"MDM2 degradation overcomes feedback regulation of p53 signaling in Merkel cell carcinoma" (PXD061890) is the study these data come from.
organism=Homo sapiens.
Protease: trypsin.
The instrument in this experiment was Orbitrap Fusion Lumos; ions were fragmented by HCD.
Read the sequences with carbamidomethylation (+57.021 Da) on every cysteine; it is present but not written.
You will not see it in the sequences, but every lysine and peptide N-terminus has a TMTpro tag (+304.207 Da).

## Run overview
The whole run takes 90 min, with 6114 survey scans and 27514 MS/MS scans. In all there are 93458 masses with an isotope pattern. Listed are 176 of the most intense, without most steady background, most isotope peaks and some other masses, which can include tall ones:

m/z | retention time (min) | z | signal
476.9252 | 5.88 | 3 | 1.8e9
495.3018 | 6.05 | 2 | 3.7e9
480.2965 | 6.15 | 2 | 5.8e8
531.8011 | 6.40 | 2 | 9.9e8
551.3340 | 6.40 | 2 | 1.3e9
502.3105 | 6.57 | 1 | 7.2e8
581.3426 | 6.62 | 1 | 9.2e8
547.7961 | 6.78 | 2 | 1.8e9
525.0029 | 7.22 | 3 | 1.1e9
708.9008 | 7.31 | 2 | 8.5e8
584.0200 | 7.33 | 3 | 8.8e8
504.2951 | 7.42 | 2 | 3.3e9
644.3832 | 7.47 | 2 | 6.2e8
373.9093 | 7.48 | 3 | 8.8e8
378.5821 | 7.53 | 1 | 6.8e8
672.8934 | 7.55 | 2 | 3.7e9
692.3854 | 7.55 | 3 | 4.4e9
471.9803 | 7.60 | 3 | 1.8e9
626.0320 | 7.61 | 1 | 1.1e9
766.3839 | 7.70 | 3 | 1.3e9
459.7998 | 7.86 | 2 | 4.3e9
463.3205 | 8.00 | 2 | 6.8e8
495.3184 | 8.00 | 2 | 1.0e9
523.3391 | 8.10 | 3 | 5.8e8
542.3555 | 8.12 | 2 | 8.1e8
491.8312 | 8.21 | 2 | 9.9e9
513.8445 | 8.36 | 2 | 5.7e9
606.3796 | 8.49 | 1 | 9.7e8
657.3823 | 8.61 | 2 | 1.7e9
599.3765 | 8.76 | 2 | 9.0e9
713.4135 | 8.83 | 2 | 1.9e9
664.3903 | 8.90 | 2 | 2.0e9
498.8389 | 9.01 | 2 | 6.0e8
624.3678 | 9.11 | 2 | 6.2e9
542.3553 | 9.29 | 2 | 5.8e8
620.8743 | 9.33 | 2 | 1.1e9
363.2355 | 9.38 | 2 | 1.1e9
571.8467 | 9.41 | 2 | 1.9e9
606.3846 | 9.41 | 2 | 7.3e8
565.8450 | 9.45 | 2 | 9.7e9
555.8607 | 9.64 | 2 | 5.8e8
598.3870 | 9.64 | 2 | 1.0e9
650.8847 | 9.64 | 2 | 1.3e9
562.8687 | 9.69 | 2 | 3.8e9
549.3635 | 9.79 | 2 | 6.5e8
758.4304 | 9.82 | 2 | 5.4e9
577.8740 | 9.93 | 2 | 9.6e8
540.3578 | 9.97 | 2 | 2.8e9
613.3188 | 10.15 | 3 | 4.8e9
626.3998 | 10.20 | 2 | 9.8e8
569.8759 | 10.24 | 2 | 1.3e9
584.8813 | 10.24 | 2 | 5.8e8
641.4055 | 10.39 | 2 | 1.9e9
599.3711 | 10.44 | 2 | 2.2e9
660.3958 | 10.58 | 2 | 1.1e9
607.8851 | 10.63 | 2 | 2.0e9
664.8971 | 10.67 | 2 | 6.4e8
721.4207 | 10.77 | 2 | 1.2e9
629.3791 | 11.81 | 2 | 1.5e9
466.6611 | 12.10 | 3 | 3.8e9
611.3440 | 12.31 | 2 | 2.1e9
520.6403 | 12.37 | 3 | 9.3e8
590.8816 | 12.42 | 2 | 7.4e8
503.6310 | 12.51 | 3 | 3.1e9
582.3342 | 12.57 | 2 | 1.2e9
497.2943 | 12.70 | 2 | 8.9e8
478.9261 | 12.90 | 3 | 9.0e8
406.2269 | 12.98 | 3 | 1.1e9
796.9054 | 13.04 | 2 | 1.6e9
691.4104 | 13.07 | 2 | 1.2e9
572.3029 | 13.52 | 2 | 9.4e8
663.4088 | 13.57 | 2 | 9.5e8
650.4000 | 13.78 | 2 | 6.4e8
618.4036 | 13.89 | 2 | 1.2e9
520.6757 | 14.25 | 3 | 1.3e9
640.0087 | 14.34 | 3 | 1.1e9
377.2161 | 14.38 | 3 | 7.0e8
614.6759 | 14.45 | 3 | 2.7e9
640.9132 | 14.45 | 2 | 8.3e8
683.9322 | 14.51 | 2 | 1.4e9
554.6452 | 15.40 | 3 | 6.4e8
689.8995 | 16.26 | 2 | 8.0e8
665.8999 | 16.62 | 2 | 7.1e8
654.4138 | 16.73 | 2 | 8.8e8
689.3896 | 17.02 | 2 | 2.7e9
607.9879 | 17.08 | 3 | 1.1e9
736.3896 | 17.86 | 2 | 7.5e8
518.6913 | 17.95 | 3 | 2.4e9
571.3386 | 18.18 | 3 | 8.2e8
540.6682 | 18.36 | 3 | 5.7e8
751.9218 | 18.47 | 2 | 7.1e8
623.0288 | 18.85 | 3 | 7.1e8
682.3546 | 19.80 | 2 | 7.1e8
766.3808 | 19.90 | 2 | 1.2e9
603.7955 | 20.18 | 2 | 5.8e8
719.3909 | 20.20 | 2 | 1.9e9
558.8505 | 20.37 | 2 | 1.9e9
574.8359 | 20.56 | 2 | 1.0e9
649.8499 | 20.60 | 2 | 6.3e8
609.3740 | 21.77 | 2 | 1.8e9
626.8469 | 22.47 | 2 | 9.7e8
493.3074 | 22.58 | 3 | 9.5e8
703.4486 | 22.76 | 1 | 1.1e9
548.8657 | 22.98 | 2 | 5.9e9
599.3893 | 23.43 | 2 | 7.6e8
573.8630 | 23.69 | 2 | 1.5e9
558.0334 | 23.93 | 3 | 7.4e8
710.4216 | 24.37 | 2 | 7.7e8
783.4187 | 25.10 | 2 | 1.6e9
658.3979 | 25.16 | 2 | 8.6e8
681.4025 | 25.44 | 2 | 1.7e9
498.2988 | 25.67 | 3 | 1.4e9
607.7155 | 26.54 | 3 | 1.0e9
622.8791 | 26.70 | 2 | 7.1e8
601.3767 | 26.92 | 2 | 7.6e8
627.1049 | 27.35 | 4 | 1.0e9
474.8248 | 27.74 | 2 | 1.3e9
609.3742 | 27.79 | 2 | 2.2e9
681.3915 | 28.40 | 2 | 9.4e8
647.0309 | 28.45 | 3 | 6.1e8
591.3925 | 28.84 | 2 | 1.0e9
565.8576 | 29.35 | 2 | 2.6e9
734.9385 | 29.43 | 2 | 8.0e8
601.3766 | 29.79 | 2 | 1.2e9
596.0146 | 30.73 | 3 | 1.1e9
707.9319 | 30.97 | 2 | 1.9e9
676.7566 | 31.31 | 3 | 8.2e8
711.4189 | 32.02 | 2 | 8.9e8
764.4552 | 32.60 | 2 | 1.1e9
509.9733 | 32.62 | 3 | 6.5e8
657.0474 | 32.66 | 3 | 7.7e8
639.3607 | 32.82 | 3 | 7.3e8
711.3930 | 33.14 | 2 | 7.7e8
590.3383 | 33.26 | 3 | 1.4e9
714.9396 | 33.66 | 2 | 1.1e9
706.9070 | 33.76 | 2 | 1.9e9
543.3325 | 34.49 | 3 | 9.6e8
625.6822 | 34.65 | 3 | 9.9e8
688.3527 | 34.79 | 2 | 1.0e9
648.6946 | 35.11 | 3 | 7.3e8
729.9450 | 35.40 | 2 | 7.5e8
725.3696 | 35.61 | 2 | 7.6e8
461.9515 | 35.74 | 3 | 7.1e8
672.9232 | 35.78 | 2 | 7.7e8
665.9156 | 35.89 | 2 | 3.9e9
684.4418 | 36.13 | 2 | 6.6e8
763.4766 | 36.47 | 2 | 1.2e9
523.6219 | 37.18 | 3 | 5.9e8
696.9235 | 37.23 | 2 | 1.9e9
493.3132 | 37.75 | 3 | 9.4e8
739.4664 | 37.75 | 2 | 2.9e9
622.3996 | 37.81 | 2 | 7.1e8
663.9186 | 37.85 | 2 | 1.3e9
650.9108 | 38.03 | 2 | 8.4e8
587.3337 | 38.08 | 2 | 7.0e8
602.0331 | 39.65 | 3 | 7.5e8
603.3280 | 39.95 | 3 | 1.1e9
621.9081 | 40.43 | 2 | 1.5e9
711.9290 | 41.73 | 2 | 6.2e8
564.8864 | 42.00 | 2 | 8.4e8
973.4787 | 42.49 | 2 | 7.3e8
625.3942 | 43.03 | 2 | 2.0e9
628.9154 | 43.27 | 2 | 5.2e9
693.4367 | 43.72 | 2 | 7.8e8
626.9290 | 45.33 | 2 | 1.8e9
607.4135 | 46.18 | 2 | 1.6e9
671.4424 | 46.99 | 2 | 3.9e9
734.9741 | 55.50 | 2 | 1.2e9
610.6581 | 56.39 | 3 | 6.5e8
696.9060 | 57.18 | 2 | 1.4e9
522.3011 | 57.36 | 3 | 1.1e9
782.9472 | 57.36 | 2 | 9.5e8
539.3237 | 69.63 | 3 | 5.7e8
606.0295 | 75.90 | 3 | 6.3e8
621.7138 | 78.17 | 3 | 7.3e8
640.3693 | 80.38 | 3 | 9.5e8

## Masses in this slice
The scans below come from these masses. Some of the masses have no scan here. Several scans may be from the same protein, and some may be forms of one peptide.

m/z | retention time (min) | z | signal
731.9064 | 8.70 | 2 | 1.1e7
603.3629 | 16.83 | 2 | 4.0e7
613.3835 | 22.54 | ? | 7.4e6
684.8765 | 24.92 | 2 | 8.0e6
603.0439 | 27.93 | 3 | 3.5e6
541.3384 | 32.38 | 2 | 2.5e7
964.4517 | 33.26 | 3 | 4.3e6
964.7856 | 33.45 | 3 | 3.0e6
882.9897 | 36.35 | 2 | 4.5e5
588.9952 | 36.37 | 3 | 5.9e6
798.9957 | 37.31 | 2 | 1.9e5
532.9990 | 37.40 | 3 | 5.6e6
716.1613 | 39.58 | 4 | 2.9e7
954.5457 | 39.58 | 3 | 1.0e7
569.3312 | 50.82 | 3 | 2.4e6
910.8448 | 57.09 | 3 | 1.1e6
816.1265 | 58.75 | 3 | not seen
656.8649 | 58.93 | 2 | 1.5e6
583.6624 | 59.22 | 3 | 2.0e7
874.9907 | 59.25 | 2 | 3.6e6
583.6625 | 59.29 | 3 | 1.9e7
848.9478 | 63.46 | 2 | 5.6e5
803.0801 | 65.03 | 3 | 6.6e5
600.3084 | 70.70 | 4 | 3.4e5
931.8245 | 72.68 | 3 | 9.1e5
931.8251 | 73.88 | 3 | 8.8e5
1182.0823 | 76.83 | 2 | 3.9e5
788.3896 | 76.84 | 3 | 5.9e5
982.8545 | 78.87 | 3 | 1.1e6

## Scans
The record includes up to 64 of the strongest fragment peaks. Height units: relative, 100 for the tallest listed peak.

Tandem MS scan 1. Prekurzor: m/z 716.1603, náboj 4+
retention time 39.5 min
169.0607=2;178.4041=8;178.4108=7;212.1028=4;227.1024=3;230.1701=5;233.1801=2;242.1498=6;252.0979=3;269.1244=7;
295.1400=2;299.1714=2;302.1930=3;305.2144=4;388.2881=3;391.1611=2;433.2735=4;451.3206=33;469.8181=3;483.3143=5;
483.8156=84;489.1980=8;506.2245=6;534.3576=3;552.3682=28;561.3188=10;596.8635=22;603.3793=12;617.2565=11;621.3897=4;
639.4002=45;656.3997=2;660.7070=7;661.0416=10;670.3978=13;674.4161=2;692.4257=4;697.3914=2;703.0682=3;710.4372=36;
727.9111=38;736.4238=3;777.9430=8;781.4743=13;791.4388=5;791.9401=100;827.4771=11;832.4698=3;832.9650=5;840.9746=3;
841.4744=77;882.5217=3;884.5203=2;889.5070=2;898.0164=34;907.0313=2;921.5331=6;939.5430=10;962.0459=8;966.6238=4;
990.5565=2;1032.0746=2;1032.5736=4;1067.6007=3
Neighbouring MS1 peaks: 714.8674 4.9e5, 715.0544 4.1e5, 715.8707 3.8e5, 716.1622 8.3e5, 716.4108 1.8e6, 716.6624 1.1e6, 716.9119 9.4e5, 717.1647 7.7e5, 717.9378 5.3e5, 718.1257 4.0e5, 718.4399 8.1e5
Plausible peptides:
- QTKPEFDQVLQGTAASTK	very high
Protein: Exocyst complex component 7 (EXOC7, Q9UPT5)
Assigned peaks: {"227.1024": "int. PE", "242.1498": "int. LQ", "299.1714": "int. LQG", "305.2144": "whole tag", "391.1611": "int. FDQ", "433.2735": "b1", "451.3206": "y1", "483.8156": "b3++", "489.1980": "int. PEFD", "534.3576": "y2-H2O", "552.3682": "y2", "596.8635": "b5++", "617.2565": "int. PEFDQ", "621.3897": "y3-H2O", "639.4002": "y3", "670.3978": "b6++", "692.4257": "y4-H2O", "710.4372": "y4", "727.9111": "b7++", "781.4743": "y5", "791.9401": "b8++", "832.4698": "b9-H2O++", "832.9650": "b9-NH3++", "841.4744": "b9++", "882.5217": "y6", "889.5070": "b10-NH3++", "898.0164": "b10++", "921.5331": "y7-H2O", "939.5430": "y7", "962.0459": "b11++", "966.6238": "b3", "990.5565": "b12++", "1032.0746": "b13-H2O++", "1032.5736": "b13-NH3++", "1067.6007": "y8"}

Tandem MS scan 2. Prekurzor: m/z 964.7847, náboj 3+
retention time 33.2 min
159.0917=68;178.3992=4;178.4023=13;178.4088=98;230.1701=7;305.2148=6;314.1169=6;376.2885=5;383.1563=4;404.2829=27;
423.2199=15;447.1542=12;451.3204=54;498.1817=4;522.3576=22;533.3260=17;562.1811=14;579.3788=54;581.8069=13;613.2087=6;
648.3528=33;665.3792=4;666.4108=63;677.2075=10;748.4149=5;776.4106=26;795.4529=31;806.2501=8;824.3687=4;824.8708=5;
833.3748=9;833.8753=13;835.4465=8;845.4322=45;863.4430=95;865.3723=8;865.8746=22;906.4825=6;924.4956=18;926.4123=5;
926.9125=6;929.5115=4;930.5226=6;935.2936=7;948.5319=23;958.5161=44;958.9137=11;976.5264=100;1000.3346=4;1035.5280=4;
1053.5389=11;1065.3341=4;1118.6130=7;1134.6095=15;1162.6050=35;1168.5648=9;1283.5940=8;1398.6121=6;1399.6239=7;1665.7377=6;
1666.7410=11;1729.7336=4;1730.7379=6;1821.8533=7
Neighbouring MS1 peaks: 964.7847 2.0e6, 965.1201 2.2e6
Plausible peptides:
- VEDQSIWPSM(ox)DDDEEESGAK with an M+1 precursor	high
Protein: Transmembrane protein 115 (TMEM115, Q12893)
Assigned peaks: {"159.0917": "immonium W", "305.2148": "whole tag", "376.2885": "a1", "404.2829": "b1", "447.1542": "int. PSM(ox)D", "451.3204": "y1", "522.3576": "y2", "533.3260": "b2", "562.1811": "int. PSM(ox)DD", "579.3788": "y3", "648.3528": "b3", "666.4108": "y4", "677.2075": "int. PSM(ox)DDD", "748.4149": "a4", "776.4106": "b4", "795.4529": "y5", "833.3748": "y13-CH4SO++", "833.8753": "y13-CH4SO++ M+1", "835.4465": "a5", "845.4322": "b5-H2O", "863.4430": "b5", "865.3723": "y13++", "865.8746": "y13++ M+1", "906.4825": "y6-H2O", "924.4956": "y6", "948.5319": "a6", "958.5161": "b6-H2O", "976.5264": "b6", "1035.5280": "y7-H2O", "1053.5389": "y7", "1134.6095": "a7", "1162.6050": "b7", "1168.5648": "y8", "1283.5940": "y9", "1398.6121": "y10", "1399.6239": "y10 M+1", "1665.7377": "y13-CH4SO", "1666.7410": "y13-CH4SO M+1", "1729.7336": "y13", "1730.7379": "y13 M+1"}

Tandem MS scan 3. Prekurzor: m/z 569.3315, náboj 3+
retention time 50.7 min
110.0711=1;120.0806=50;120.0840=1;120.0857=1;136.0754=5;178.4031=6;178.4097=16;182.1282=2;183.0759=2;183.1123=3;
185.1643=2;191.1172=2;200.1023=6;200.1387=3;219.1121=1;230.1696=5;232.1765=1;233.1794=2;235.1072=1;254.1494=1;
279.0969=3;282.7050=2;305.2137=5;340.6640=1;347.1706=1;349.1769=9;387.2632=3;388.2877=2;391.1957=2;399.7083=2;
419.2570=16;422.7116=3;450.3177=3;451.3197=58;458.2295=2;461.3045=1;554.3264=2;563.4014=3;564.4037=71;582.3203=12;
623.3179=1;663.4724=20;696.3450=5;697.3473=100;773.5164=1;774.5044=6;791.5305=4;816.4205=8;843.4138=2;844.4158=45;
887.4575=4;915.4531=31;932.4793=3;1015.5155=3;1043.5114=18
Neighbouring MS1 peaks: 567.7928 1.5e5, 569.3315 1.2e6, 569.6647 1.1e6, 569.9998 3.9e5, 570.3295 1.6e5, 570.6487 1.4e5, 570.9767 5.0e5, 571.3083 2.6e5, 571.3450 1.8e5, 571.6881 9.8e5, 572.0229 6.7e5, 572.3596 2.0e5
Plausible peptides:
- NYDFAQVLK	very high
Protein: PAN2-PAN3 deadenylation complex catalytic subunit PAN2 (PAN2, Q504Q3)
Assigned peaks: {"120.0806": "immonium F", "136.0754": "immonium Y", "191.1172": "int. FA-CO", "200.1023": "int. AQ", "219.1121": "int. FA", "279.0969": "int. YD", "282.7050": "y2++", "305.2137": "whole tag", "347.1706": "int. FAQ", "419.2570": "b1", "451.3197": "y1", "554.3264": "a2", "564.4037": "y2", "582.3203": "b2", "663.4724": "y3", "697.3473": "b3", "773.5164": "y4-H2O", "774.5044": "y4-NH3", "791.5305": "y4", "816.4205": "a4", "844.4158": "b4", "887.4575": "a5", "915.4531": "b5", "1015.5155": "a6", "1043.5114": "b6"}

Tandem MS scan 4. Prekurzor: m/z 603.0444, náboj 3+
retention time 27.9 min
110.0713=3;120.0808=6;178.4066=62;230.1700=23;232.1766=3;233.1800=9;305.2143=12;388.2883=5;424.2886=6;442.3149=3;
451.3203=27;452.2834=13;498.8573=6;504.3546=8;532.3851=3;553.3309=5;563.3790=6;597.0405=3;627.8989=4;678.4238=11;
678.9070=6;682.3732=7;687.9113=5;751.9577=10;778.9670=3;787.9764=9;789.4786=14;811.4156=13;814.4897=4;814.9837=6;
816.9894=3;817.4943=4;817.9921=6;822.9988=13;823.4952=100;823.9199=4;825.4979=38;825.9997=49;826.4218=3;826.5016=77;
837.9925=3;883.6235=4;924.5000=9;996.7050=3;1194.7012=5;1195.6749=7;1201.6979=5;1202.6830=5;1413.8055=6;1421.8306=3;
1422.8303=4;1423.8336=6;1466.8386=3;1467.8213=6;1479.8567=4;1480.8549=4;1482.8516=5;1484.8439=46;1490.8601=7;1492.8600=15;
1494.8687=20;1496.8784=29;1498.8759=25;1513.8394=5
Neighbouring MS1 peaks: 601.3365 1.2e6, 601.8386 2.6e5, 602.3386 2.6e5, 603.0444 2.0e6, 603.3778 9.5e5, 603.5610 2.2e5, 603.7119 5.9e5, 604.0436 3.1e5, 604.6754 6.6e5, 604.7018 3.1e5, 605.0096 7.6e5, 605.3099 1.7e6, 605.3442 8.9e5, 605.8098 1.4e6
Plausible peptides:
- FTEELKK	very high
Protein: Protein tyrosine phosphatase type IVA 2 (PTP4A2, Q12974)
Assigned peaks: {"120.0808": "immonium F", "305.2143": "whole tag", "424.2886": "a1", "442.3149": "y2++", "451.3203": "y1", "452.2834": "b1", "498.8573": "y3++", "553.3309": "b2", "563.3790": "y4++", "597.0405": "parent-H2O+++", "627.8989": "y5++", "678.4238": "y6++", "678.9070": "b6++", "682.3732": "b3", "811.4156": "b4", "883.6235": "y2", "924.5000": "b5", "996.7050": "y3"}

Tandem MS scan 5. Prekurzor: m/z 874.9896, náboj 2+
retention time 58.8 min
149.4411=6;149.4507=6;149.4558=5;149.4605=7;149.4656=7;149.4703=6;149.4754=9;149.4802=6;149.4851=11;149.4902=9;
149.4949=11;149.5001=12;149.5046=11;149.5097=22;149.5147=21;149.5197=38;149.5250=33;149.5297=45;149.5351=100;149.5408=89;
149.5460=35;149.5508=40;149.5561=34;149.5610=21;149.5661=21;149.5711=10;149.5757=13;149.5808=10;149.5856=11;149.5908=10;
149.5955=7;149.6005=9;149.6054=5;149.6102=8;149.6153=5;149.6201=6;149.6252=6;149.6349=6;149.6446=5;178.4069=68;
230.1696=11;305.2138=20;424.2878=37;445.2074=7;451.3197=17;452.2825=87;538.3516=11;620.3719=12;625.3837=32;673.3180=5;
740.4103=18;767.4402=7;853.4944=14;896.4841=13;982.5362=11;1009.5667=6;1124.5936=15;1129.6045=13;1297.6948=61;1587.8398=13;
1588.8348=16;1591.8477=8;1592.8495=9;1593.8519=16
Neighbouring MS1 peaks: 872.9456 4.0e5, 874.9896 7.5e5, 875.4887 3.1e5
Plausible peptides:
- FPAFELDSSK	very high
Protein: LanC-like protein 2 (LANCL2, Q9NS86)
Assigned peaks: {"305.2138": "whole tag", "424.2878": "a1", "445.2074": "int. PAFE", "451.3197": "y1", "452.2825": "b1", "538.3516": "y2", "620.3719": "b3", "625.3837": "y3", "673.3180": "int. PAFELD", "740.4103": "y4", "767.4402": "b4", "853.4944": "y5", "896.4841": "b5", "982.5362": "y6", "1009.5667": "b6", "1124.5936": "b7", "1129.6045": "y7", "1297.6948": "y9"}

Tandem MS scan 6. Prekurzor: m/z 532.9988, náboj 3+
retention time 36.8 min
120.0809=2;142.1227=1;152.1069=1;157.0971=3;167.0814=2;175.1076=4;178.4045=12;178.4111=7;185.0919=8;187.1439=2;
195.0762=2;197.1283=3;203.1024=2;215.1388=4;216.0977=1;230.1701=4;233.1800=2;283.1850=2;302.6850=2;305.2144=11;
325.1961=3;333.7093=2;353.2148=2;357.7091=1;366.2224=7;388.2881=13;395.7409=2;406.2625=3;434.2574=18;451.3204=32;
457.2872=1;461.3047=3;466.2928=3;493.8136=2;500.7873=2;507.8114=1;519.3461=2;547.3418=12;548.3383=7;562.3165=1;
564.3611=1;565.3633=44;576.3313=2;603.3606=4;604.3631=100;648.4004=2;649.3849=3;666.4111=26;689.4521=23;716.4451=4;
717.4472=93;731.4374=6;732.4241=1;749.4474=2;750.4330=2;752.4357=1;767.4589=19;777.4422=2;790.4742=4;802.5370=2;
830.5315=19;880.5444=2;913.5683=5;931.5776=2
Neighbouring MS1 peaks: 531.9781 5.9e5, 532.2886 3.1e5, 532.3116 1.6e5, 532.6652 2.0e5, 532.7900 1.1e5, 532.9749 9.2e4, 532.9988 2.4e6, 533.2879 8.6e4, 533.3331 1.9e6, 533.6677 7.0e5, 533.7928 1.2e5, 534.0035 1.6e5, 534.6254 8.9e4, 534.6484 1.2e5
Plausible peptides:
- EIGILTTNK	very high
Protein: Abl interactor 1 (ABI1, Q8IZP0) (or a close relative)
Assigned peaks: {"175.1076": "int. TT-CO", "185.0919": "int. TT-H2O", "187.1439": "int. LT-CO", "197.1283": "int. LT-H2O", "203.1024": "int. TT", "215.1388": "int. LT", "216.0977": "int. TN", "283.1850": "y2++", "305.2144": "whole tag", "325.1961": "y3-NH3++", "333.7093": "y3++", "406.2625": "a1", "434.2574": "b1", "451.3204": "y1", "519.3461": "a2", "547.3418": "b2", "548.3383": "y2-NH3", "565.3633": "y2", "604.3631": "b3", "648.4004": "y3-H2O", "649.3849": "y3-NH3", "666.4111": "y3", "689.4521": "a4", "717.4472": "b4", "749.4474": "y4-H2O", "750.4330": "y4-NH3", "767.4589": "y4", "802.5370": "a5", "830.5315": "b5", "880.5444": "y5", "913.5683": "b6-H2O", "931.5776": "b6"}

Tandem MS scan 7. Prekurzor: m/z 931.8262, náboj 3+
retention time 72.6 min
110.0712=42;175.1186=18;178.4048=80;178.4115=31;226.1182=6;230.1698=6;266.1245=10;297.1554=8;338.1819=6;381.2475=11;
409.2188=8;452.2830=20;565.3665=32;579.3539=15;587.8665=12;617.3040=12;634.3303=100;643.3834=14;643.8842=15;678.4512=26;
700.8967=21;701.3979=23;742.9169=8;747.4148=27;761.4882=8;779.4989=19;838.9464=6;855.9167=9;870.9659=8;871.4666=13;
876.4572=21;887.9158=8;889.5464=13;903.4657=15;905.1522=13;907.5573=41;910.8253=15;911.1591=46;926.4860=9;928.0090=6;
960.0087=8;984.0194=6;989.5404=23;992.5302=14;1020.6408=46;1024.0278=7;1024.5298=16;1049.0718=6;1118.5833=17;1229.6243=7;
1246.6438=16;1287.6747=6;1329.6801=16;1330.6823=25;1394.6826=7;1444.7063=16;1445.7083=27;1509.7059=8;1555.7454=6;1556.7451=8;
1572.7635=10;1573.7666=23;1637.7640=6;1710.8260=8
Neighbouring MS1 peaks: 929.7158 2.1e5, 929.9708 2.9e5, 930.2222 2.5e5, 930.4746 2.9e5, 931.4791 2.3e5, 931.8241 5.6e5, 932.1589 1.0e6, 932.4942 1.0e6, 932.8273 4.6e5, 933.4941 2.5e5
Plausible peptides:
- FILTQLHQDM(ox)QELEIPQAYR	very high
Protein: PAN2-PAN3 deadenylation complex catalytic subunit PAN2 (PAN2, Q504Q3)
Assigned peaks: {"110.0712": "immonium H", "175.1186": "y1", "226.1182": "int. PQ", "266.1245": "int. HQ", "297.1554": "int. PQA", "338.1819": "y2", "409.2188": "y3", "452.2830": "b1", "565.3665": "b2", "579.3539": "b7++", "617.3040": "y5-NH3", "634.3303": "y5", "643.3834": "b8++", "643.8842": "b8++ M+1", "678.4512": "b3", "700.8967": "b9++", "701.3979": "b9++ M+1", "747.4148": "y6", "761.4882": "b4-H2O", "779.4989": "b4", "876.4572": "y7", "889.5464": "b5-H2O", "907.5573": "b5", "989.5404": "y8", "1020.6408": "b6", "1024.0278": "b14++", "1024.5298": "b14++ M+1", "1118.5833": "y9", "1229.6243": "y10-NH3", "1246.6438": "y10", "1329.6801": "y11-CH4SO", "1330.6823": "y11-CH4SO M+1", "1444.7063": "y12-CH4SO", "1445.7083": "y12-CH4SO M+1", "1572.7635": "y13-CH4SO"}

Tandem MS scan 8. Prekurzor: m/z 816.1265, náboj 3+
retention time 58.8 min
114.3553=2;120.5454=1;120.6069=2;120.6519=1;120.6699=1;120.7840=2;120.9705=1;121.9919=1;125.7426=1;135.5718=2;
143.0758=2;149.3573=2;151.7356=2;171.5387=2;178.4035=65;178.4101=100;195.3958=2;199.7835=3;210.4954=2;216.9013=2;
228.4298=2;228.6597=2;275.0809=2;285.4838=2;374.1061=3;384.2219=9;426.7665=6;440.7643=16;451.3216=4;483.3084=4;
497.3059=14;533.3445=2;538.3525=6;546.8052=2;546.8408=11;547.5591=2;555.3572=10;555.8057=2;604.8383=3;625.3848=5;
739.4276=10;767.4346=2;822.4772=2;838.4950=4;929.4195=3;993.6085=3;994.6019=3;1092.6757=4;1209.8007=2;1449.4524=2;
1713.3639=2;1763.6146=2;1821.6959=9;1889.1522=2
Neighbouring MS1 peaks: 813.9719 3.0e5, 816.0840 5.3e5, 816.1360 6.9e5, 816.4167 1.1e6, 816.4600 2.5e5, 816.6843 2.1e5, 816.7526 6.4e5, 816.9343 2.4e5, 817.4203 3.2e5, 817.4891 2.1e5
Plausible peptides:
- HLPDILVINCEVNSSK	very high
Protein: PAN2-PAN3 deadenylation complex catalytic subunit PAN2 (PAN2, Q504Q3)
Assigned peaks: {"384.2219": "b4++", "440.7643": "b5++", "451.3216": "y1", "497.3059": "b6++", "538.3525": "y2", "546.8408": "b7++", "555.3572": "b2", "625.3848": "y3", "739.4276": "y4", "767.4346": "b4", "838.4950": "y5", "993.6085": "b6", "1092.6757": "b7"}

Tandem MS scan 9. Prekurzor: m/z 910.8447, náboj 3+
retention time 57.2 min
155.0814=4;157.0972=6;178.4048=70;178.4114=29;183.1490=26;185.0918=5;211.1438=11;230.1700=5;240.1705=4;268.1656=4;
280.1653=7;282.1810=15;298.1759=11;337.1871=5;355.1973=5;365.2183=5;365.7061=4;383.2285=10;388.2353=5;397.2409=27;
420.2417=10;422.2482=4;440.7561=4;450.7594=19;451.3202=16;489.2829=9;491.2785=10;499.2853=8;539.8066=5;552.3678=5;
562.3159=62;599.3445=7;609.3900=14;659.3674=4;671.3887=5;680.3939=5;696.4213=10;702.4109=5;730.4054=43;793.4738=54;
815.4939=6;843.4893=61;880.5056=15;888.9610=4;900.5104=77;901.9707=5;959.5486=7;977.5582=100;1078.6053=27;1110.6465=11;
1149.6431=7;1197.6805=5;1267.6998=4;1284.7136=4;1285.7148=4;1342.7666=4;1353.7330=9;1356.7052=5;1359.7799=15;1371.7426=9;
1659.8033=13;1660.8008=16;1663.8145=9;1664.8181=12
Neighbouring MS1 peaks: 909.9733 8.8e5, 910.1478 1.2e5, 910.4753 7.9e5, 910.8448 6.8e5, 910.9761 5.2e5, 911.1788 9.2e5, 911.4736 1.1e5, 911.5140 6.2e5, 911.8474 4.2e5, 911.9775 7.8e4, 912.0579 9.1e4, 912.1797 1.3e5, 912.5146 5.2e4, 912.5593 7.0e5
Plausible peptides:
- DAAPALGPLSSSPLATPSPSGTK	very high
Protein: Proline-rich protein 36 (PRR36, Q9H6K5)
Assigned peaks: {"155.0814": "int. GP", "157.0972": "int. SP-CO", "183.1490": "int. PL-CO", "185.0918": "int. SP", "211.1438": "int. PL", "268.1656": "int. LGP", "280.1653": "int. PLS-H2O", "282.1810": "int. PAL", "298.1759": "int. PLS", "355.1973": "int. GPLS", "383.2285": "int. PLAT", "388.2353": "y5-H2O++", "397.2409": "y5++", "420.2417": "b1", "440.7561": "y6++", "451.3202": "y1", "489.2829": "y7++", "491.2785": "b2", "539.8066": "y8++", "552.3678": "y2", "562.3159": "b3", "609.3900": "y3", "659.3674": "b4", "671.3887": "y11-H2O++", "680.3939": "y11++", "696.4213": "y4", "702.4109": "a5", "730.4054": "b5", "793.4738": "y5", "815.4939": "a6", "843.4893": "b6", "880.5056": "y6", "900.5104": "b7", "959.5486": "y7-H2O", "977.5582": "y7", "1078.6053": "y8", "1110.6465": "b9", "1149.6431": "y9", "1197.6805": "b10", "1284.7136": "b11", "1285.7148": "b11 M+1", "1353.7330": "b12-H2O", "1359.7799": "y11", "1371.7426": "b12"}

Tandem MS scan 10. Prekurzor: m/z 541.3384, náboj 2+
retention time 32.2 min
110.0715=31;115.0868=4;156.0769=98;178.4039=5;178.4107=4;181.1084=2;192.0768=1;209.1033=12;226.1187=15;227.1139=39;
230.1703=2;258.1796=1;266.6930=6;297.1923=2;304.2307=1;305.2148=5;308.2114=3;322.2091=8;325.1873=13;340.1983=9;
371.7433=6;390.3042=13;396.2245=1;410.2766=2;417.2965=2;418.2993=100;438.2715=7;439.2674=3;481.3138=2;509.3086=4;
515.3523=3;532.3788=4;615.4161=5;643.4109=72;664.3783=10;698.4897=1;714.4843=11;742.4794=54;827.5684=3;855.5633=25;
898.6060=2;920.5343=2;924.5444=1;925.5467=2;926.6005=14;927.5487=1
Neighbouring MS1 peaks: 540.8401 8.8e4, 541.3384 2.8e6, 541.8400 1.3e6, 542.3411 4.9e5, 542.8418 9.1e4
Plausible peptides:
- LPQVLAH	very high
Protein: Queuosine 5'-phosphate N-glycosylase/hydrolase (QNG1, Q5T6V5)
Assigned peaks: {"110.0715": "immonium H", "156.0769": "y1", "209.1033": "y2-H2O", "226.1187": "int. PQ", "227.1139": "y2", "305.2148": "whole tag", "325.1873": "int. PQV", "340.1983": "y3", "390.3042": "a1", "418.2993": "b1", "438.2715": "int. PQVL", "439.2674": "y4", "509.3086": "int. PQVLA", "515.3523": "b2", "615.4161": "a3", "643.4109": "b3", "664.3783": "y6", "714.4843": "a4", "742.4794": "b4", "827.5684": "a5", "855.5633": "b5", "898.6060": "a6", "926.6005": "b6"}

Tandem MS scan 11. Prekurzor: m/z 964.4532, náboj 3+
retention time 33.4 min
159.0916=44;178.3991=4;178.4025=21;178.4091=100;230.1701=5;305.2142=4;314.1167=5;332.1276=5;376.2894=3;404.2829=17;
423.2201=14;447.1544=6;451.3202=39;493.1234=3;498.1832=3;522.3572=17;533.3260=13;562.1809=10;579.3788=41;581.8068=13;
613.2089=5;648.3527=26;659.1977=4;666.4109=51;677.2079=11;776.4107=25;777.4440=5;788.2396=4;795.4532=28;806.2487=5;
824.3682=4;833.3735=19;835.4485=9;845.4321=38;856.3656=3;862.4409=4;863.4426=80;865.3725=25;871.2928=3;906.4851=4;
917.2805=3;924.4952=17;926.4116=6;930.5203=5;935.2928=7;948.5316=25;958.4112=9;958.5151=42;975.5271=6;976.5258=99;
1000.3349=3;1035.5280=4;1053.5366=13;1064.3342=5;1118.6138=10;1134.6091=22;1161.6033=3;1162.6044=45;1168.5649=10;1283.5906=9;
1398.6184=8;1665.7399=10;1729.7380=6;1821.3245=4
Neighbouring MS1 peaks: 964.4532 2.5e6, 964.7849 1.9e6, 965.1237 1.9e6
Plausible peptides:
- VEDQSIWPSM(ox)DDDEEESGAK	very high
Protein: Transmembrane protein 115 (TMEM115, Q12893)
Assigned peaks: {"159.0916": "immonium W", "305.2142": "whole tag", "314.1167": "int. PSM(ox)-H2O", "332.1276": "int. PSM(ox)", "376.2894": "a1", "404.2829": "b1", "447.1544": "int. PSM(ox)D", "451.3202": "y1", "493.1234": "int. M(ox)DDD", "522.3572": "y2", "533.3260": "b2", "562.1809": "int. PSM(ox)DD", "579.3788": "y3", "648.3527": "b3", "666.4109": "y4", "677.2079": "int. PSM(ox)DDD", "776.4107": "b4", "777.4440": "y5-H2O", "795.4532": "y5", "833.3735": "y13-CH4SO++", "835.4485": "a5", "845.4321": "b5-H2O", "856.3656": "y13-H2O++", "863.4426": "b5", "865.3725": "y13++", "906.4851": "y6-H2O", "924.4952": "y6", "926.4116": "y14-CH4SO++", "948.5316": "a6", "958.4112": "y14++", "958.5151": "b6-H2O", "976.5258": "b6", "1035.5280": "y7-H2O", "1053.5366": "y7", "1134.6091": "a7", "1162.6044": "b7", "1168.5649": "y8", "1283.5906": "y9", "1398.6184": "y10", "1665.7399": "y13-CH4SO", "1729.7380": "y13"}

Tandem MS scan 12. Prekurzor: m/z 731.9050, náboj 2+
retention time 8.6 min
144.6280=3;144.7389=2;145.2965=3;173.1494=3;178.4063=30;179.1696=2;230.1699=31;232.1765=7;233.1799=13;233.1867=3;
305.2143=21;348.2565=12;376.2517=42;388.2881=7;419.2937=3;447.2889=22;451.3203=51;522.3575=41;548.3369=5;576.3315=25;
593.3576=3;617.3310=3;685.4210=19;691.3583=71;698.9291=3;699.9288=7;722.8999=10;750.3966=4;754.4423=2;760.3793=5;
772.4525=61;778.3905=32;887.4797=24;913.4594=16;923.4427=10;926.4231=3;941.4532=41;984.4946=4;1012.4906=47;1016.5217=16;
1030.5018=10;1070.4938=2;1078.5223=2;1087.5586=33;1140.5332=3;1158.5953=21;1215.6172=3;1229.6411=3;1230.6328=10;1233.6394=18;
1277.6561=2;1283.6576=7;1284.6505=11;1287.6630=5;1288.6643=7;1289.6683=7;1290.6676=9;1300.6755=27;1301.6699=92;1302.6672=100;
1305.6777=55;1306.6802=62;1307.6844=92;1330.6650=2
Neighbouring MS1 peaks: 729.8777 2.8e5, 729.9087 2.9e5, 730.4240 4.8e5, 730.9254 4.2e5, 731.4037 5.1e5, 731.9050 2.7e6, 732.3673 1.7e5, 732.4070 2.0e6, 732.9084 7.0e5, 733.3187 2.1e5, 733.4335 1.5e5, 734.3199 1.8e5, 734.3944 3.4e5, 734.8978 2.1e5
Plausible peptides:
- AAEDSYAK	very high
Protein: Kinetochore protein Nuf2 (NUF2, Q9BZD4)
Assigned peaks: {"305.2143": "whole tag", "348.2565": "a1", "376.2517": "b1", "419.2937": "a2", "447.2889": "b2", "451.3203": "y1", "522.3575": "y2", "548.3369": "a3", "576.3315": "b3", "685.4210": "y3", "691.3583": "b4", "722.8999": "parent-H2O++", "750.3966": "a5", "754.4423": "y4-H2O", "760.3793": "b5-H2O", "772.4525": "y4", "778.3905": "b5", "887.4797": "y5", "913.4594": "a6", "923.4427": "b6-H2O", "941.4532": "b6", "984.4946": "a7", "1012.4906": "b7", "1016.5217": "y6", "1087.5586": "y7"}

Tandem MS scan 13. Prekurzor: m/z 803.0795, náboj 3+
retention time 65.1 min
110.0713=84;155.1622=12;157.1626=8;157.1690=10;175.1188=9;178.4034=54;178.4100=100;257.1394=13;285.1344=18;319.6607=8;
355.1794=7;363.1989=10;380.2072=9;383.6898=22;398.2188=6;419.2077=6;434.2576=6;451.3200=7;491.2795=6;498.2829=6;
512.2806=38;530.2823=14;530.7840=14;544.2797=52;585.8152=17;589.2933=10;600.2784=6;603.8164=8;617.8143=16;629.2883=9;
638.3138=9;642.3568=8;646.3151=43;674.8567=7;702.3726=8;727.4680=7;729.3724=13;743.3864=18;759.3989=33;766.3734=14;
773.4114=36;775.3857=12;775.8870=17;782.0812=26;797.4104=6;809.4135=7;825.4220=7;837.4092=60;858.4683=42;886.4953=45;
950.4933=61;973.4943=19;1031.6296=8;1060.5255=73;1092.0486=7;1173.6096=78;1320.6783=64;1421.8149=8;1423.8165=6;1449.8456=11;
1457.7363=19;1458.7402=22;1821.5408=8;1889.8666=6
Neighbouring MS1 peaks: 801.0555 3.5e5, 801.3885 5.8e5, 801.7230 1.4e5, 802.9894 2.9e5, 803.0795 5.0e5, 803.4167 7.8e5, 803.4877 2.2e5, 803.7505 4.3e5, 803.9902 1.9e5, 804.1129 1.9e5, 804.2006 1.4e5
Plausible peptides:
- EGM(ox)AGAIHFLSDVLGPETSR	very high
Protein: LanC-like protein 2 (LANCL2, Q9NS86)
Assigned peaks: {"110.0713": "immonium H", "175.1188": "y1", "257.1394": "int. HF-CO", "285.1344": "int. HF", "363.1989": "y3", "380.2072": "y7++", "398.2188": "int. IHF", "434.2576": "b1", "491.2795": "b2", "544.2797": "b8++", "589.2933": "y5", "617.8143": "b9++", "629.2883": "y6-NH3", "638.3138": "b3", "646.3151": "y6", "702.3726": "b5-CH4SO", "729.3724": "y13++", "759.3989": "y7", "766.3734": "b5", "773.4114": "b6-CH4SO", "775.3857": "b12++", "775.8870": "b12++ M+1", "797.4104": "parent-NH3+++", "809.4135": "a6", "837.4092": "b6", "858.4683": "y8", "886.4953": "b7-CH4SO", "950.4933": "b7", "973.4943": "y9", "1060.5255": "y10", "1173.6096": "y11", "1320.6783": "y12", "1457.7363": "y13", "1458.7402": "y13 M+1"}

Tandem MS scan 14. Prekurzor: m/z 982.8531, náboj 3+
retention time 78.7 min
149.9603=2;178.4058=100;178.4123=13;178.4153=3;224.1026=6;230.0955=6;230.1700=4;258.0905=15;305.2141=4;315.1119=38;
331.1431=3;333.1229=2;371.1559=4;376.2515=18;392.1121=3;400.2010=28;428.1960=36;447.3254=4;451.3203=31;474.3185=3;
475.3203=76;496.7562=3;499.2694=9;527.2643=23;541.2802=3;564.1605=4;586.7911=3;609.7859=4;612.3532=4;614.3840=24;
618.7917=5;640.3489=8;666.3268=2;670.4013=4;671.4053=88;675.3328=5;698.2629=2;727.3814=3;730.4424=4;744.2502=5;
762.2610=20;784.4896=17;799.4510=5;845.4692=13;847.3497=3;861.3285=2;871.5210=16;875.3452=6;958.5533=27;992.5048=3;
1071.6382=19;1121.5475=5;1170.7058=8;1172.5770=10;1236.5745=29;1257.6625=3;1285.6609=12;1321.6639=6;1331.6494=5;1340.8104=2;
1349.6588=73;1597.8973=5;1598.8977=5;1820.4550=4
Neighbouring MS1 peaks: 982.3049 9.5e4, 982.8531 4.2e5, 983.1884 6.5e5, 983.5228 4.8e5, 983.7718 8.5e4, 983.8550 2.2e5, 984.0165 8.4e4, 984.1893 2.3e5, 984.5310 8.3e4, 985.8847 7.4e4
Plausible peptides:
- AVPTGDM(ox)EDLPCGLVLSSIGYK	very high
Protein: NADPH:adrenodoxin oxidoreductase, mitochondrial (FDXR, P22570)
Assigned peaks: {"230.0955": "int. PC-CO", "258.0905": "int. PC", "305.2141": "whole tag", "315.1119": "int. PCG", "331.1431": "int. CGL", "371.1559": "int. PTGD", "376.2515": "b1", "392.1121": "int. DM(ox)E", "428.1960": "int. LPCG", "447.3254": "a2", "451.3203": "y1", "475.3203": "b2", "527.2643": "int. PCGLV", "614.3840": "y2", "640.3489": "int. PCGLVL", "671.4053": "y3", "730.4424": "b5", "784.4896": "y4", "799.4510": "y12++", "845.4692": "b6", "871.5210": "y5", "958.5533": "y6", "992.5048": "b7", "1071.6382": "y7", "1121.5475": "b8", "1170.7058": "y8", "1172.5770": "b9-CH4SO", "1236.5745": "b9", "1285.6609": "b10-CH4SO", "1321.6639": "a10", "1331.6494": "b10-H2O", "1340.8104": "y10", "1349.6588": "b10", "1597.8973": "y12", "1598.8977": "y12 M+1"}

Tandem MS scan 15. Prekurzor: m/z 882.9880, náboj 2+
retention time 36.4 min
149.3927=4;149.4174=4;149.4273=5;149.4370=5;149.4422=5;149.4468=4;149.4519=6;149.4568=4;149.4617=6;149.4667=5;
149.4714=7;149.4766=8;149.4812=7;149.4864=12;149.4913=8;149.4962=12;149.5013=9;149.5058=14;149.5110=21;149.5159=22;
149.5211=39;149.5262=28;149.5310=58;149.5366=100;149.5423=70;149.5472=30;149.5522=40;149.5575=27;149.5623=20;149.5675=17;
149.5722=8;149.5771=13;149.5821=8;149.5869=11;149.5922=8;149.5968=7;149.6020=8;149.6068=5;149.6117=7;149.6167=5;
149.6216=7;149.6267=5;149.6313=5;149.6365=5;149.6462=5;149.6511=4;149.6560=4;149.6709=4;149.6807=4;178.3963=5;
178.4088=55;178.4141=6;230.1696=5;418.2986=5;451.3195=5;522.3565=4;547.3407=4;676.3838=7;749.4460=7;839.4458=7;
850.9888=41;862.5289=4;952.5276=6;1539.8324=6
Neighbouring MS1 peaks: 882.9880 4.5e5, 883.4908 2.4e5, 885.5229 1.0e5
Plausible peptides:
- LEEYLGSM(ox)AK	high
Protein: Exocyst complex component 7 (EXOC7, Q9UPT5)
Assigned peaks: {"418.2986": "b1", "451.3195": "y1", "522.3565": "y2", "547.3407": "b2", "676.3838": "b3", "749.4460": "y5-CH4SO", "839.4458": "b4", "850.9888": "parent-CH4SO++", "862.5289": "y6-CH4SO", "952.5276": "b5"}

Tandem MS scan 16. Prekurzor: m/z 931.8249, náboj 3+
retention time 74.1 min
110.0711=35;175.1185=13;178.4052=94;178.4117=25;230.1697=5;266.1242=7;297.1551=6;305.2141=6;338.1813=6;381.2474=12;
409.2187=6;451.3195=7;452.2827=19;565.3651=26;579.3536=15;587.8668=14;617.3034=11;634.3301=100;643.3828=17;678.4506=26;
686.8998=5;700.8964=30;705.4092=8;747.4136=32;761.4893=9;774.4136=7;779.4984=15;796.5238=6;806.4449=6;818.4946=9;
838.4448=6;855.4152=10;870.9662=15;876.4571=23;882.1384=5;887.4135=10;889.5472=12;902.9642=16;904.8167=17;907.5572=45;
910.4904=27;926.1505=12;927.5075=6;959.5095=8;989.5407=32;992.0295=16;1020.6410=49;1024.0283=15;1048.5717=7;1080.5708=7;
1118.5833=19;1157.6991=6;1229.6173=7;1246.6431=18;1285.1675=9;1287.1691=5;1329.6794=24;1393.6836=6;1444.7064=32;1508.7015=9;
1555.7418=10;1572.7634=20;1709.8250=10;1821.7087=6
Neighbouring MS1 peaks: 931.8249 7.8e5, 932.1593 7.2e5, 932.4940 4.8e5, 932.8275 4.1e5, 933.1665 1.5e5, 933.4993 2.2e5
Same precursor as scan 7, but 2 min later. The peaks in common include scan 7's y2, y3, y5, y6, y7, y8, y9 and y10.
Plausible peptides:
- FILTQLHQDM(ox)QELEIPQAYR	very high
Protein: PAN2-PAN3 deadenylation complex catalytic subunit PAN2 (PAN2, Q504Q3)
Assigned peaks: {"110.0711": "immonium H", "175.1185": "y1", "266.1242": "int. HQ", "297.1551": "int. PQA", "305.2141": "whole tag", "338.1813": "y2", "409.2187": "y3", "452.2827": "b1", "565.3651": "b2", "579.3536": "b7++", "617.3034": "y5-NH3", "634.3301": "y5", "643.3828": "b8++", "678.4506": "b3", "700.8964": "b9++", "747.4136": "y6", "761.4893": "b4-H2O", "774.4136": "b10++", "779.4984": "b4", "838.4448": "b11++", "855.4152": "y14-CH4SO++", "876.4571": "y7", "887.4135": "y14++", "889.5472": "b5-H2O", "902.9642": "b12++", "907.5572": "b5", "910.4904": "parent-CH4SO+++", "926.1505": "parent-NH3+++", "959.5095": "b13++", "989.5407": "y8", "1020.6410": "b6", "1024.0283": "b14++", "1080.5708": "b15++", "1118.5833": "y9", "1157.6991": "b7", "1229.6173": "y10-NH3", "1246.6431": "y10", "1329.6794": "y11-CH4SO", "1393.6836": "y11", "1444.7064": "y12-CH4SO", "1508.7015": "y12", "1572.7634": "y13-CH4SO", "1709.8250": "y14-CH4SO"}

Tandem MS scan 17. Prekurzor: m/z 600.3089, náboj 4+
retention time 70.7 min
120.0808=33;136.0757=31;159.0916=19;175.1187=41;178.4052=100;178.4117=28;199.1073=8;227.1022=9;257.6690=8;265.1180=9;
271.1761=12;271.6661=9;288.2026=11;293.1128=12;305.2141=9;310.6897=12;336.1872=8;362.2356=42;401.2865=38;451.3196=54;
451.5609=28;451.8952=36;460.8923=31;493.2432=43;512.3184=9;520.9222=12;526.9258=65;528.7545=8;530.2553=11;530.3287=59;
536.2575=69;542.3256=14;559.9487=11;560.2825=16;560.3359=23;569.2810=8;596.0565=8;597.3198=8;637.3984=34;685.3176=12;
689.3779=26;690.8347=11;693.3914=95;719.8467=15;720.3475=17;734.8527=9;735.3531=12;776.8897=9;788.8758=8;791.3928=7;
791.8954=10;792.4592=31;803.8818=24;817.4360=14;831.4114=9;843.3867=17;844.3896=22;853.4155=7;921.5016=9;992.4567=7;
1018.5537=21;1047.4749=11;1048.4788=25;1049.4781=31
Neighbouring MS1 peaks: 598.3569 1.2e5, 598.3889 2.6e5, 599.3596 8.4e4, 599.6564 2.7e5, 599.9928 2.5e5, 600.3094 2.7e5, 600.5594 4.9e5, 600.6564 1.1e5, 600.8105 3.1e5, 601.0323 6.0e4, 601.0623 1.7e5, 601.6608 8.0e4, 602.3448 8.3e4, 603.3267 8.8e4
Plausible peptides:
- GPTEQLVSPEPEVYEILR with a calcium ion in place of two protons (+37.947 Da) (unlocalised)	high
Protein: Protein phosphatase 1B (PPM1B, O75688)
Assigned peaks: {"136.0757": "immonium Y", "175.1187": "y1", "271.1761": "y2-NH3", "288.2026": "y2", "305.2141": "whole tag", "362.2356": "b1", "401.2865": "y3", "512.3184": "y4-H2O", "530.3287": "y4", "542.3256": "b3-H2O", "560.3359": "b3", "596.0565": "parent-NH3++++", "685.3176": "y11++", "689.3779": "b4", "693.3914": "y5", "734.8527": "y12++", "735.3531": "y12++ M+1", "791.3928": "y13++", "791.8954": "y13++ M+1", "792.4592": "y6", "817.4360": "b5", "921.5016": "y7", "1018.5537": "y8"}

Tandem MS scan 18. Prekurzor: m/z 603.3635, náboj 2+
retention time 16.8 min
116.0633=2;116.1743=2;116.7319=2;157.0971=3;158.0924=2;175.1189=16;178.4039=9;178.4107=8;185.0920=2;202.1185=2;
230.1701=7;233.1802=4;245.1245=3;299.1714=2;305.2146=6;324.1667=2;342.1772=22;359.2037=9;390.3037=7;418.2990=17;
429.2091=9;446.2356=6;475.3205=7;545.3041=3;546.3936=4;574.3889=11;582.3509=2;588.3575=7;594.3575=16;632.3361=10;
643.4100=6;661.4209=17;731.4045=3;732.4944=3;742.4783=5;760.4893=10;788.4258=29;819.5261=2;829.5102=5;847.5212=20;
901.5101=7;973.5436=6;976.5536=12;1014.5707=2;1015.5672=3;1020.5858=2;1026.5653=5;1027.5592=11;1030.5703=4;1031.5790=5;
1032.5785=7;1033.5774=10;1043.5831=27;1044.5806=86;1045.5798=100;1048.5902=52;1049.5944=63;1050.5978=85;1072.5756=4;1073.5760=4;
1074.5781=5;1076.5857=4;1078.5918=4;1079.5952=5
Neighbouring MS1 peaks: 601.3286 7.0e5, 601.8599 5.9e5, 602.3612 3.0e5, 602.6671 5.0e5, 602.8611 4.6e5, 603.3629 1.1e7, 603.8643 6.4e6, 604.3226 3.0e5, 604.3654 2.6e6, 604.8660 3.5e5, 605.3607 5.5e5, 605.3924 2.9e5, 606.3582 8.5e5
Plausible peptides:
- LGVSVSPSR	very high
Protein: Zinc finger CCCH domain-containing protein 18 (ZC3H18, Q86VM9)
Assigned peaks: {"158.0924": "y1-NH3", "175.1189": "y1", "245.1245": "y2-NH3", "305.2146": "whole tag", "342.1772": "y3-NH3", "359.2037": "y3", "390.3037": "a1", "418.2990": "b1", "429.2091": "y4-NH3", "446.2356": "y4", "475.3205": "b2", "545.3041": "y5", "546.3936": "a3", "574.3889": "b3", "594.3575": "parent-H2O++", "632.3361": "y6", "643.4100": "b4-H2O", "661.4209": "b4", "731.4045": "y7", "732.4944": "a5", "742.4783": "b5-H2O", "760.4893": "b5", "788.4258": "y8", "819.5261": "a6", "829.5102": "b6-H2O", "847.5212": "b6"}

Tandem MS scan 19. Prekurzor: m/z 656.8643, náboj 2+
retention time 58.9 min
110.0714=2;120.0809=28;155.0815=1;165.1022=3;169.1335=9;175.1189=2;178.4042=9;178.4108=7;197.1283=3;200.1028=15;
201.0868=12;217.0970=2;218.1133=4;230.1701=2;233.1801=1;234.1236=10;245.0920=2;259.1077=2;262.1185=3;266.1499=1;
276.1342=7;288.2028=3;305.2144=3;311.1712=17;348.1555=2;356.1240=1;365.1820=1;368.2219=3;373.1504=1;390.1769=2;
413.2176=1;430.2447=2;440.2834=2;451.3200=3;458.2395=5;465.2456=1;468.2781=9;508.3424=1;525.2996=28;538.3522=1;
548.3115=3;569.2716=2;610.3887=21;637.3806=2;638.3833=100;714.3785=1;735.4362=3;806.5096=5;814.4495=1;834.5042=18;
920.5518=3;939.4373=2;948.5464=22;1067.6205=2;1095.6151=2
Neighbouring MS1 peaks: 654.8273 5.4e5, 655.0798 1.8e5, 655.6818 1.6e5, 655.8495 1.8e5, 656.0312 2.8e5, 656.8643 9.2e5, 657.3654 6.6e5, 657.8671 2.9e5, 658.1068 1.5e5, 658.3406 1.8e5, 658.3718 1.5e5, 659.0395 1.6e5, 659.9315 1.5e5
Plausible peptides:
- YGLPVNFQA	very high
Protein: V-type proton ATPase subunit C 1 (ATP6V1C1, P21283) (or a close relative)
Assigned peaks: {"120.0809": "immonium F", "169.1335": "int. PV-CO", "197.1283": "int. PV", "200.1028": "y2-H2O", "201.0868": "y2-NH3", "218.1133": "y2", "234.1236": "int. NF-CO", "262.1185": "int. NF", "276.1342": "int. FQ", "305.2144": "whole tag", "311.1712": "int. PVN", "348.1555": "y3-NH3", "365.1820": "y3", "390.1769": "int. NFQ", "440.2834": "a1", "458.2395": "int. PVNF", "468.2781": "b1", "525.2996": "b2", "610.3887": "a3", "638.3833": "b3", "735.4362": "b4", "806.5096": "a5", "834.5042": "b5", "920.5518": "a6", "948.5464": "b6", "1067.6205": "a7", "1095.6151": "b7"}

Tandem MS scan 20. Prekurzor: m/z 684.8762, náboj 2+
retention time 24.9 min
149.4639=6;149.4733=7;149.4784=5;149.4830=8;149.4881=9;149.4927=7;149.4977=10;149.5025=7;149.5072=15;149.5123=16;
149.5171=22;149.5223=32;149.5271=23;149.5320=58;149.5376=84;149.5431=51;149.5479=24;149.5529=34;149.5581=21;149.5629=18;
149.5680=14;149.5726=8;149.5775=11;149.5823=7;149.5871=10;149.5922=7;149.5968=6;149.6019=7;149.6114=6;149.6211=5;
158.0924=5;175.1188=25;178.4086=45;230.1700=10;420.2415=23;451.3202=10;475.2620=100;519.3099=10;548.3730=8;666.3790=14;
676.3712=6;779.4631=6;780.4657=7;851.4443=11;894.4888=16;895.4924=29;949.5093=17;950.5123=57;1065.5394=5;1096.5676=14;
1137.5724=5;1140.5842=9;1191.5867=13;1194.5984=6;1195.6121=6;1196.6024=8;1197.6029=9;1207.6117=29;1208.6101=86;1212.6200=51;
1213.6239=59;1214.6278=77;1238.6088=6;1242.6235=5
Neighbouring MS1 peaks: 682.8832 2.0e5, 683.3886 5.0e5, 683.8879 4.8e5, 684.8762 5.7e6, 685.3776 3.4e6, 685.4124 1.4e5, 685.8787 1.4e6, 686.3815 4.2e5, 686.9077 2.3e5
Plausible peptides:
- DVFIDSGGVR	very high
Protein: Queuosine 5'-phosphate N-glycosylase/hydrolase (QNG1, Q5T6V5)
Assigned peaks: {"158.0924": "y1-NH3", "175.1188": "y1", "420.2415": "b1", "475.2620": "y5", "519.3099": "b2", "666.3790": "b3", "779.4631": "b4", "894.4888": "b5", "949.5093": "y9"}

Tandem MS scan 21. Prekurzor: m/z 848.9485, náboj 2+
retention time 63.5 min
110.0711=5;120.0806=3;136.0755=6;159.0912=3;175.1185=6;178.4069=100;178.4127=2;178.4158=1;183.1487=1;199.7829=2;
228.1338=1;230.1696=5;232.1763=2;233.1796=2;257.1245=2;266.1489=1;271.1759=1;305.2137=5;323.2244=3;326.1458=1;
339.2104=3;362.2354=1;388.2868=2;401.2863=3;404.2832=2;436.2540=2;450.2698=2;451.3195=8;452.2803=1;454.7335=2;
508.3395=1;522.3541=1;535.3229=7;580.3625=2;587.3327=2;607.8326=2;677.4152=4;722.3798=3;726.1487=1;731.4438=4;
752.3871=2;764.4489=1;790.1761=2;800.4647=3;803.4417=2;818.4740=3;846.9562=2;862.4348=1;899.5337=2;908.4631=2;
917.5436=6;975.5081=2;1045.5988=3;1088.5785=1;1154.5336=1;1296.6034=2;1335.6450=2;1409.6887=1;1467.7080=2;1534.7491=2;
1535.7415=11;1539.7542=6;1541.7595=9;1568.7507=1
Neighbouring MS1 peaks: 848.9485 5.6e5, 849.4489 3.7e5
Plausible peptides:
- GCSLWCVELIR	high
Protein: Queuosine 5'-phosphate N-glycosylase/hydrolase (QNG1, Q5T6V5)
Assigned peaks: {"159.0912": "immonium W", "175.1185": "y1", "271.1759": "y2-NH3", "305.2137": "whole tag", "362.2354": "b1", "401.2863": "y3", "722.3798": "b4", "908.4631": "b5", "975.5081": "y7", "1088.5785": "y8", "1296.6034": "b8", "1335.6450": "y10", "1409.6887": "b9"}

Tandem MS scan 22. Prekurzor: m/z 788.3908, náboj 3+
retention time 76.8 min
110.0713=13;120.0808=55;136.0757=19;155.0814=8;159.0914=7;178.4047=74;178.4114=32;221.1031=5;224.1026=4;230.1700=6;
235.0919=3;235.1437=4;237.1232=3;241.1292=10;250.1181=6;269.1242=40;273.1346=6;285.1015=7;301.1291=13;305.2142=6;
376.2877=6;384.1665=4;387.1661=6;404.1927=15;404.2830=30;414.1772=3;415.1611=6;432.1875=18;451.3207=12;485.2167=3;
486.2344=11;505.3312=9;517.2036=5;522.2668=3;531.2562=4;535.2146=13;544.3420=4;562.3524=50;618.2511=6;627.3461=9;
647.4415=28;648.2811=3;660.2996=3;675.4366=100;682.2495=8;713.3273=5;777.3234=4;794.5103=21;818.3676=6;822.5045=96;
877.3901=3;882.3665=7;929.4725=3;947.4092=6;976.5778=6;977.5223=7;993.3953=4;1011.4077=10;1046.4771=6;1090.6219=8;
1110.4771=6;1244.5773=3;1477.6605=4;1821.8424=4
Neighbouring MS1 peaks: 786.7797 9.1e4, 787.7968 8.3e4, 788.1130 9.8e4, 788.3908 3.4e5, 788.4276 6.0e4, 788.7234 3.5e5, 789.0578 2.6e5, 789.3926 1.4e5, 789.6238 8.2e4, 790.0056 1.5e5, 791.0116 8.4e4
Plausible peptides:
- VTGLFPGNYVESIM(ox)HYTD	very high
Protein: Abl interactor 1 (ABI1, Q8IZP0)
Assigned peaks: {"110.0713": "immonium H", "120.0808": "immonium F", "136.0757": "immonium Y", "155.0814": "int. PG", "235.0919": "y2", "269.1242": "int. PGN", "273.1346": "int. HY-CO", "285.1015": "int. M(ox)H", "301.1291": "int. HY", "305.2142": "whole tag", "376.2877": "a1", "404.2830": "b1", "432.1875": "int. PGNY", "485.2167": "int. SIM(ox)H", "505.3312": "b2", "517.2036": "y4-H2O", "531.2562": "int. PGNYV", "535.2146": "y4", "544.3420": "b3-H2O", "562.3524": "b3", "618.2511": "y5-CH4SO", "647.4415": "a4", "660.2996": "int. PGNYVE", "675.4366": "b4", "682.2495": "y5", "777.3234": "y6-H2O", "794.5103": "a5", "818.3676": "y7-CH4SO", "822.5045": "b5", "882.3665": "y7", "947.4092": "y8-CH4SO", "976.5778": "b7", "993.3953": "y8-H2O", "1011.4077": "y8", "1046.4771": "y9-CH4SO", "1090.6219": "b8", "1110.4771": "y9", "1477.6605": "y13-CH4SO"}

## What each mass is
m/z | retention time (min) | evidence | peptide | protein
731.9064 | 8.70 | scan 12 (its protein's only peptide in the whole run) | AAEDSYAK | NUF2 (rests on one peptide)
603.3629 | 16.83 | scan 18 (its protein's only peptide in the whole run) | LGVSVSPSR | ZC3H18 (rests on one peptide)
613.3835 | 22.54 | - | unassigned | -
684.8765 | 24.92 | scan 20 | DVFIDSGGVR | QNG1
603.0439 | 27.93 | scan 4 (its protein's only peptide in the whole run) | FTEELKK | PTP4A2 (rests on one peptide)
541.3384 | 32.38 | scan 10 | LPQVLAH | QNG1
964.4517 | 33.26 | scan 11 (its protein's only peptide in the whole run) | VEDQSIWPSM(ox)DDDEEESGAK | TMEM115 (rests on one peptide)
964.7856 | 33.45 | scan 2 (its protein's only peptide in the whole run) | VEDQSIWPSM(ox)DDDEEESGAK with an M+1 precursor | TMEM115 (rests on one peptide)
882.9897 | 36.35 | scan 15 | LEEYLGSM(ox)AK | EXOC7
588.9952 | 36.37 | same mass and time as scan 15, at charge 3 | LEEYLGSM(ox)AK | EXOC7
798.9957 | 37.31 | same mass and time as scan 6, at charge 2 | EIGILTTNK | ABI1 (or a close relative)
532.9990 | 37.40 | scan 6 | EIGILTTNK | ABI1 (or a close relative)
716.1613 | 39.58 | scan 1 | QTKPEFDQVLQGTAASTK | EXOC7
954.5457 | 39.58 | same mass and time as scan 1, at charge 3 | QTKPEFDQVLQGTAASTK | EXOC7
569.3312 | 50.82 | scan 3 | NYDFAQVLK | PAN2
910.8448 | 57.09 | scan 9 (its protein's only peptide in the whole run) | DAAPALGPLSSSPLATPSPSGTK | PRR36 (rests on one peptide)
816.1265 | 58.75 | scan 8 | HLPDILVINCEVNSSK | PAN2
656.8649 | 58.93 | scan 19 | YGLPVNFQA | ATP6V1C1 (or a close relative)
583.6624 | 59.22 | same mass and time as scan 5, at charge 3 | FPAFELDSSK | LANCL2
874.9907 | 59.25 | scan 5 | FPAFELDSSK | LANCL2
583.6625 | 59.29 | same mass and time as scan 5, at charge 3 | FPAFELDSSK | LANCL2
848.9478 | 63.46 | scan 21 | GCSLWCVELIR | QNG1
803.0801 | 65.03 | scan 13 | EGM(ox)AGAIHFLSDVLGPETSR | LANCL2
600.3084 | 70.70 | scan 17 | GPTEQLVSPEPEVYEILR with a calcium ion in place of two protons (+37.947 Da); the site is not settled | PPM1B
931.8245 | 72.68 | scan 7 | FILTQLHQDM(ox)QELEIPQAYR | PAN2
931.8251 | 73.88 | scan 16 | FILTQLHQDM(ox)QELEIPQAYR | PAN2
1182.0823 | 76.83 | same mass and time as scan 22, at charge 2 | VTGLFPGNYVESIM(ox)HYTD | ABI1
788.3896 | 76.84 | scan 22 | VTGLFPGNYVESIM(ox)HYTD | ABI1
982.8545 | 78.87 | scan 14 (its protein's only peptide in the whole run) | AVPTGDM(ox)EDLPCGLVLSSIGYK | FDXR (rests on one peptide)

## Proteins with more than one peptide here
- Scans 1 and 15: 2 peptides of Exocyst complex component 7 (EXOC7, Q9UPT5). These scans cover residues 109-118 and 441-458 of its 735 residues.
- Scans 3, 7, 8 and 16: 3 peptides of PAN2-PAN3 deadenylation complex catalytic subunit PAN2 (PAN2, Q504Q3). These scans cover residues 619-638, 698-706 and 736-751 of its 1202 residues.
- Scans 5 and 13: 2 peptides of LanC-like protein 2 (LANCL2, Q9NS86). These scans cover residues 419-448 of its 450 residues.
- Scans 6 and 22: 2 peptides of Abl interactor 1 (ABI1, Q8IZP0). These scans cover residues 108-116 and 491-508 of its 508 residues. 1 of the peptides could also come from a close relative.
- Scans 10, 20 and 21: 3 peptides of Queuosine 5'-phosphate N-glycosylase/hydrolase (QNG1, Q5T6V5). These scans cover residues 20-29, 242-248 and 280-290 of its 341 residues.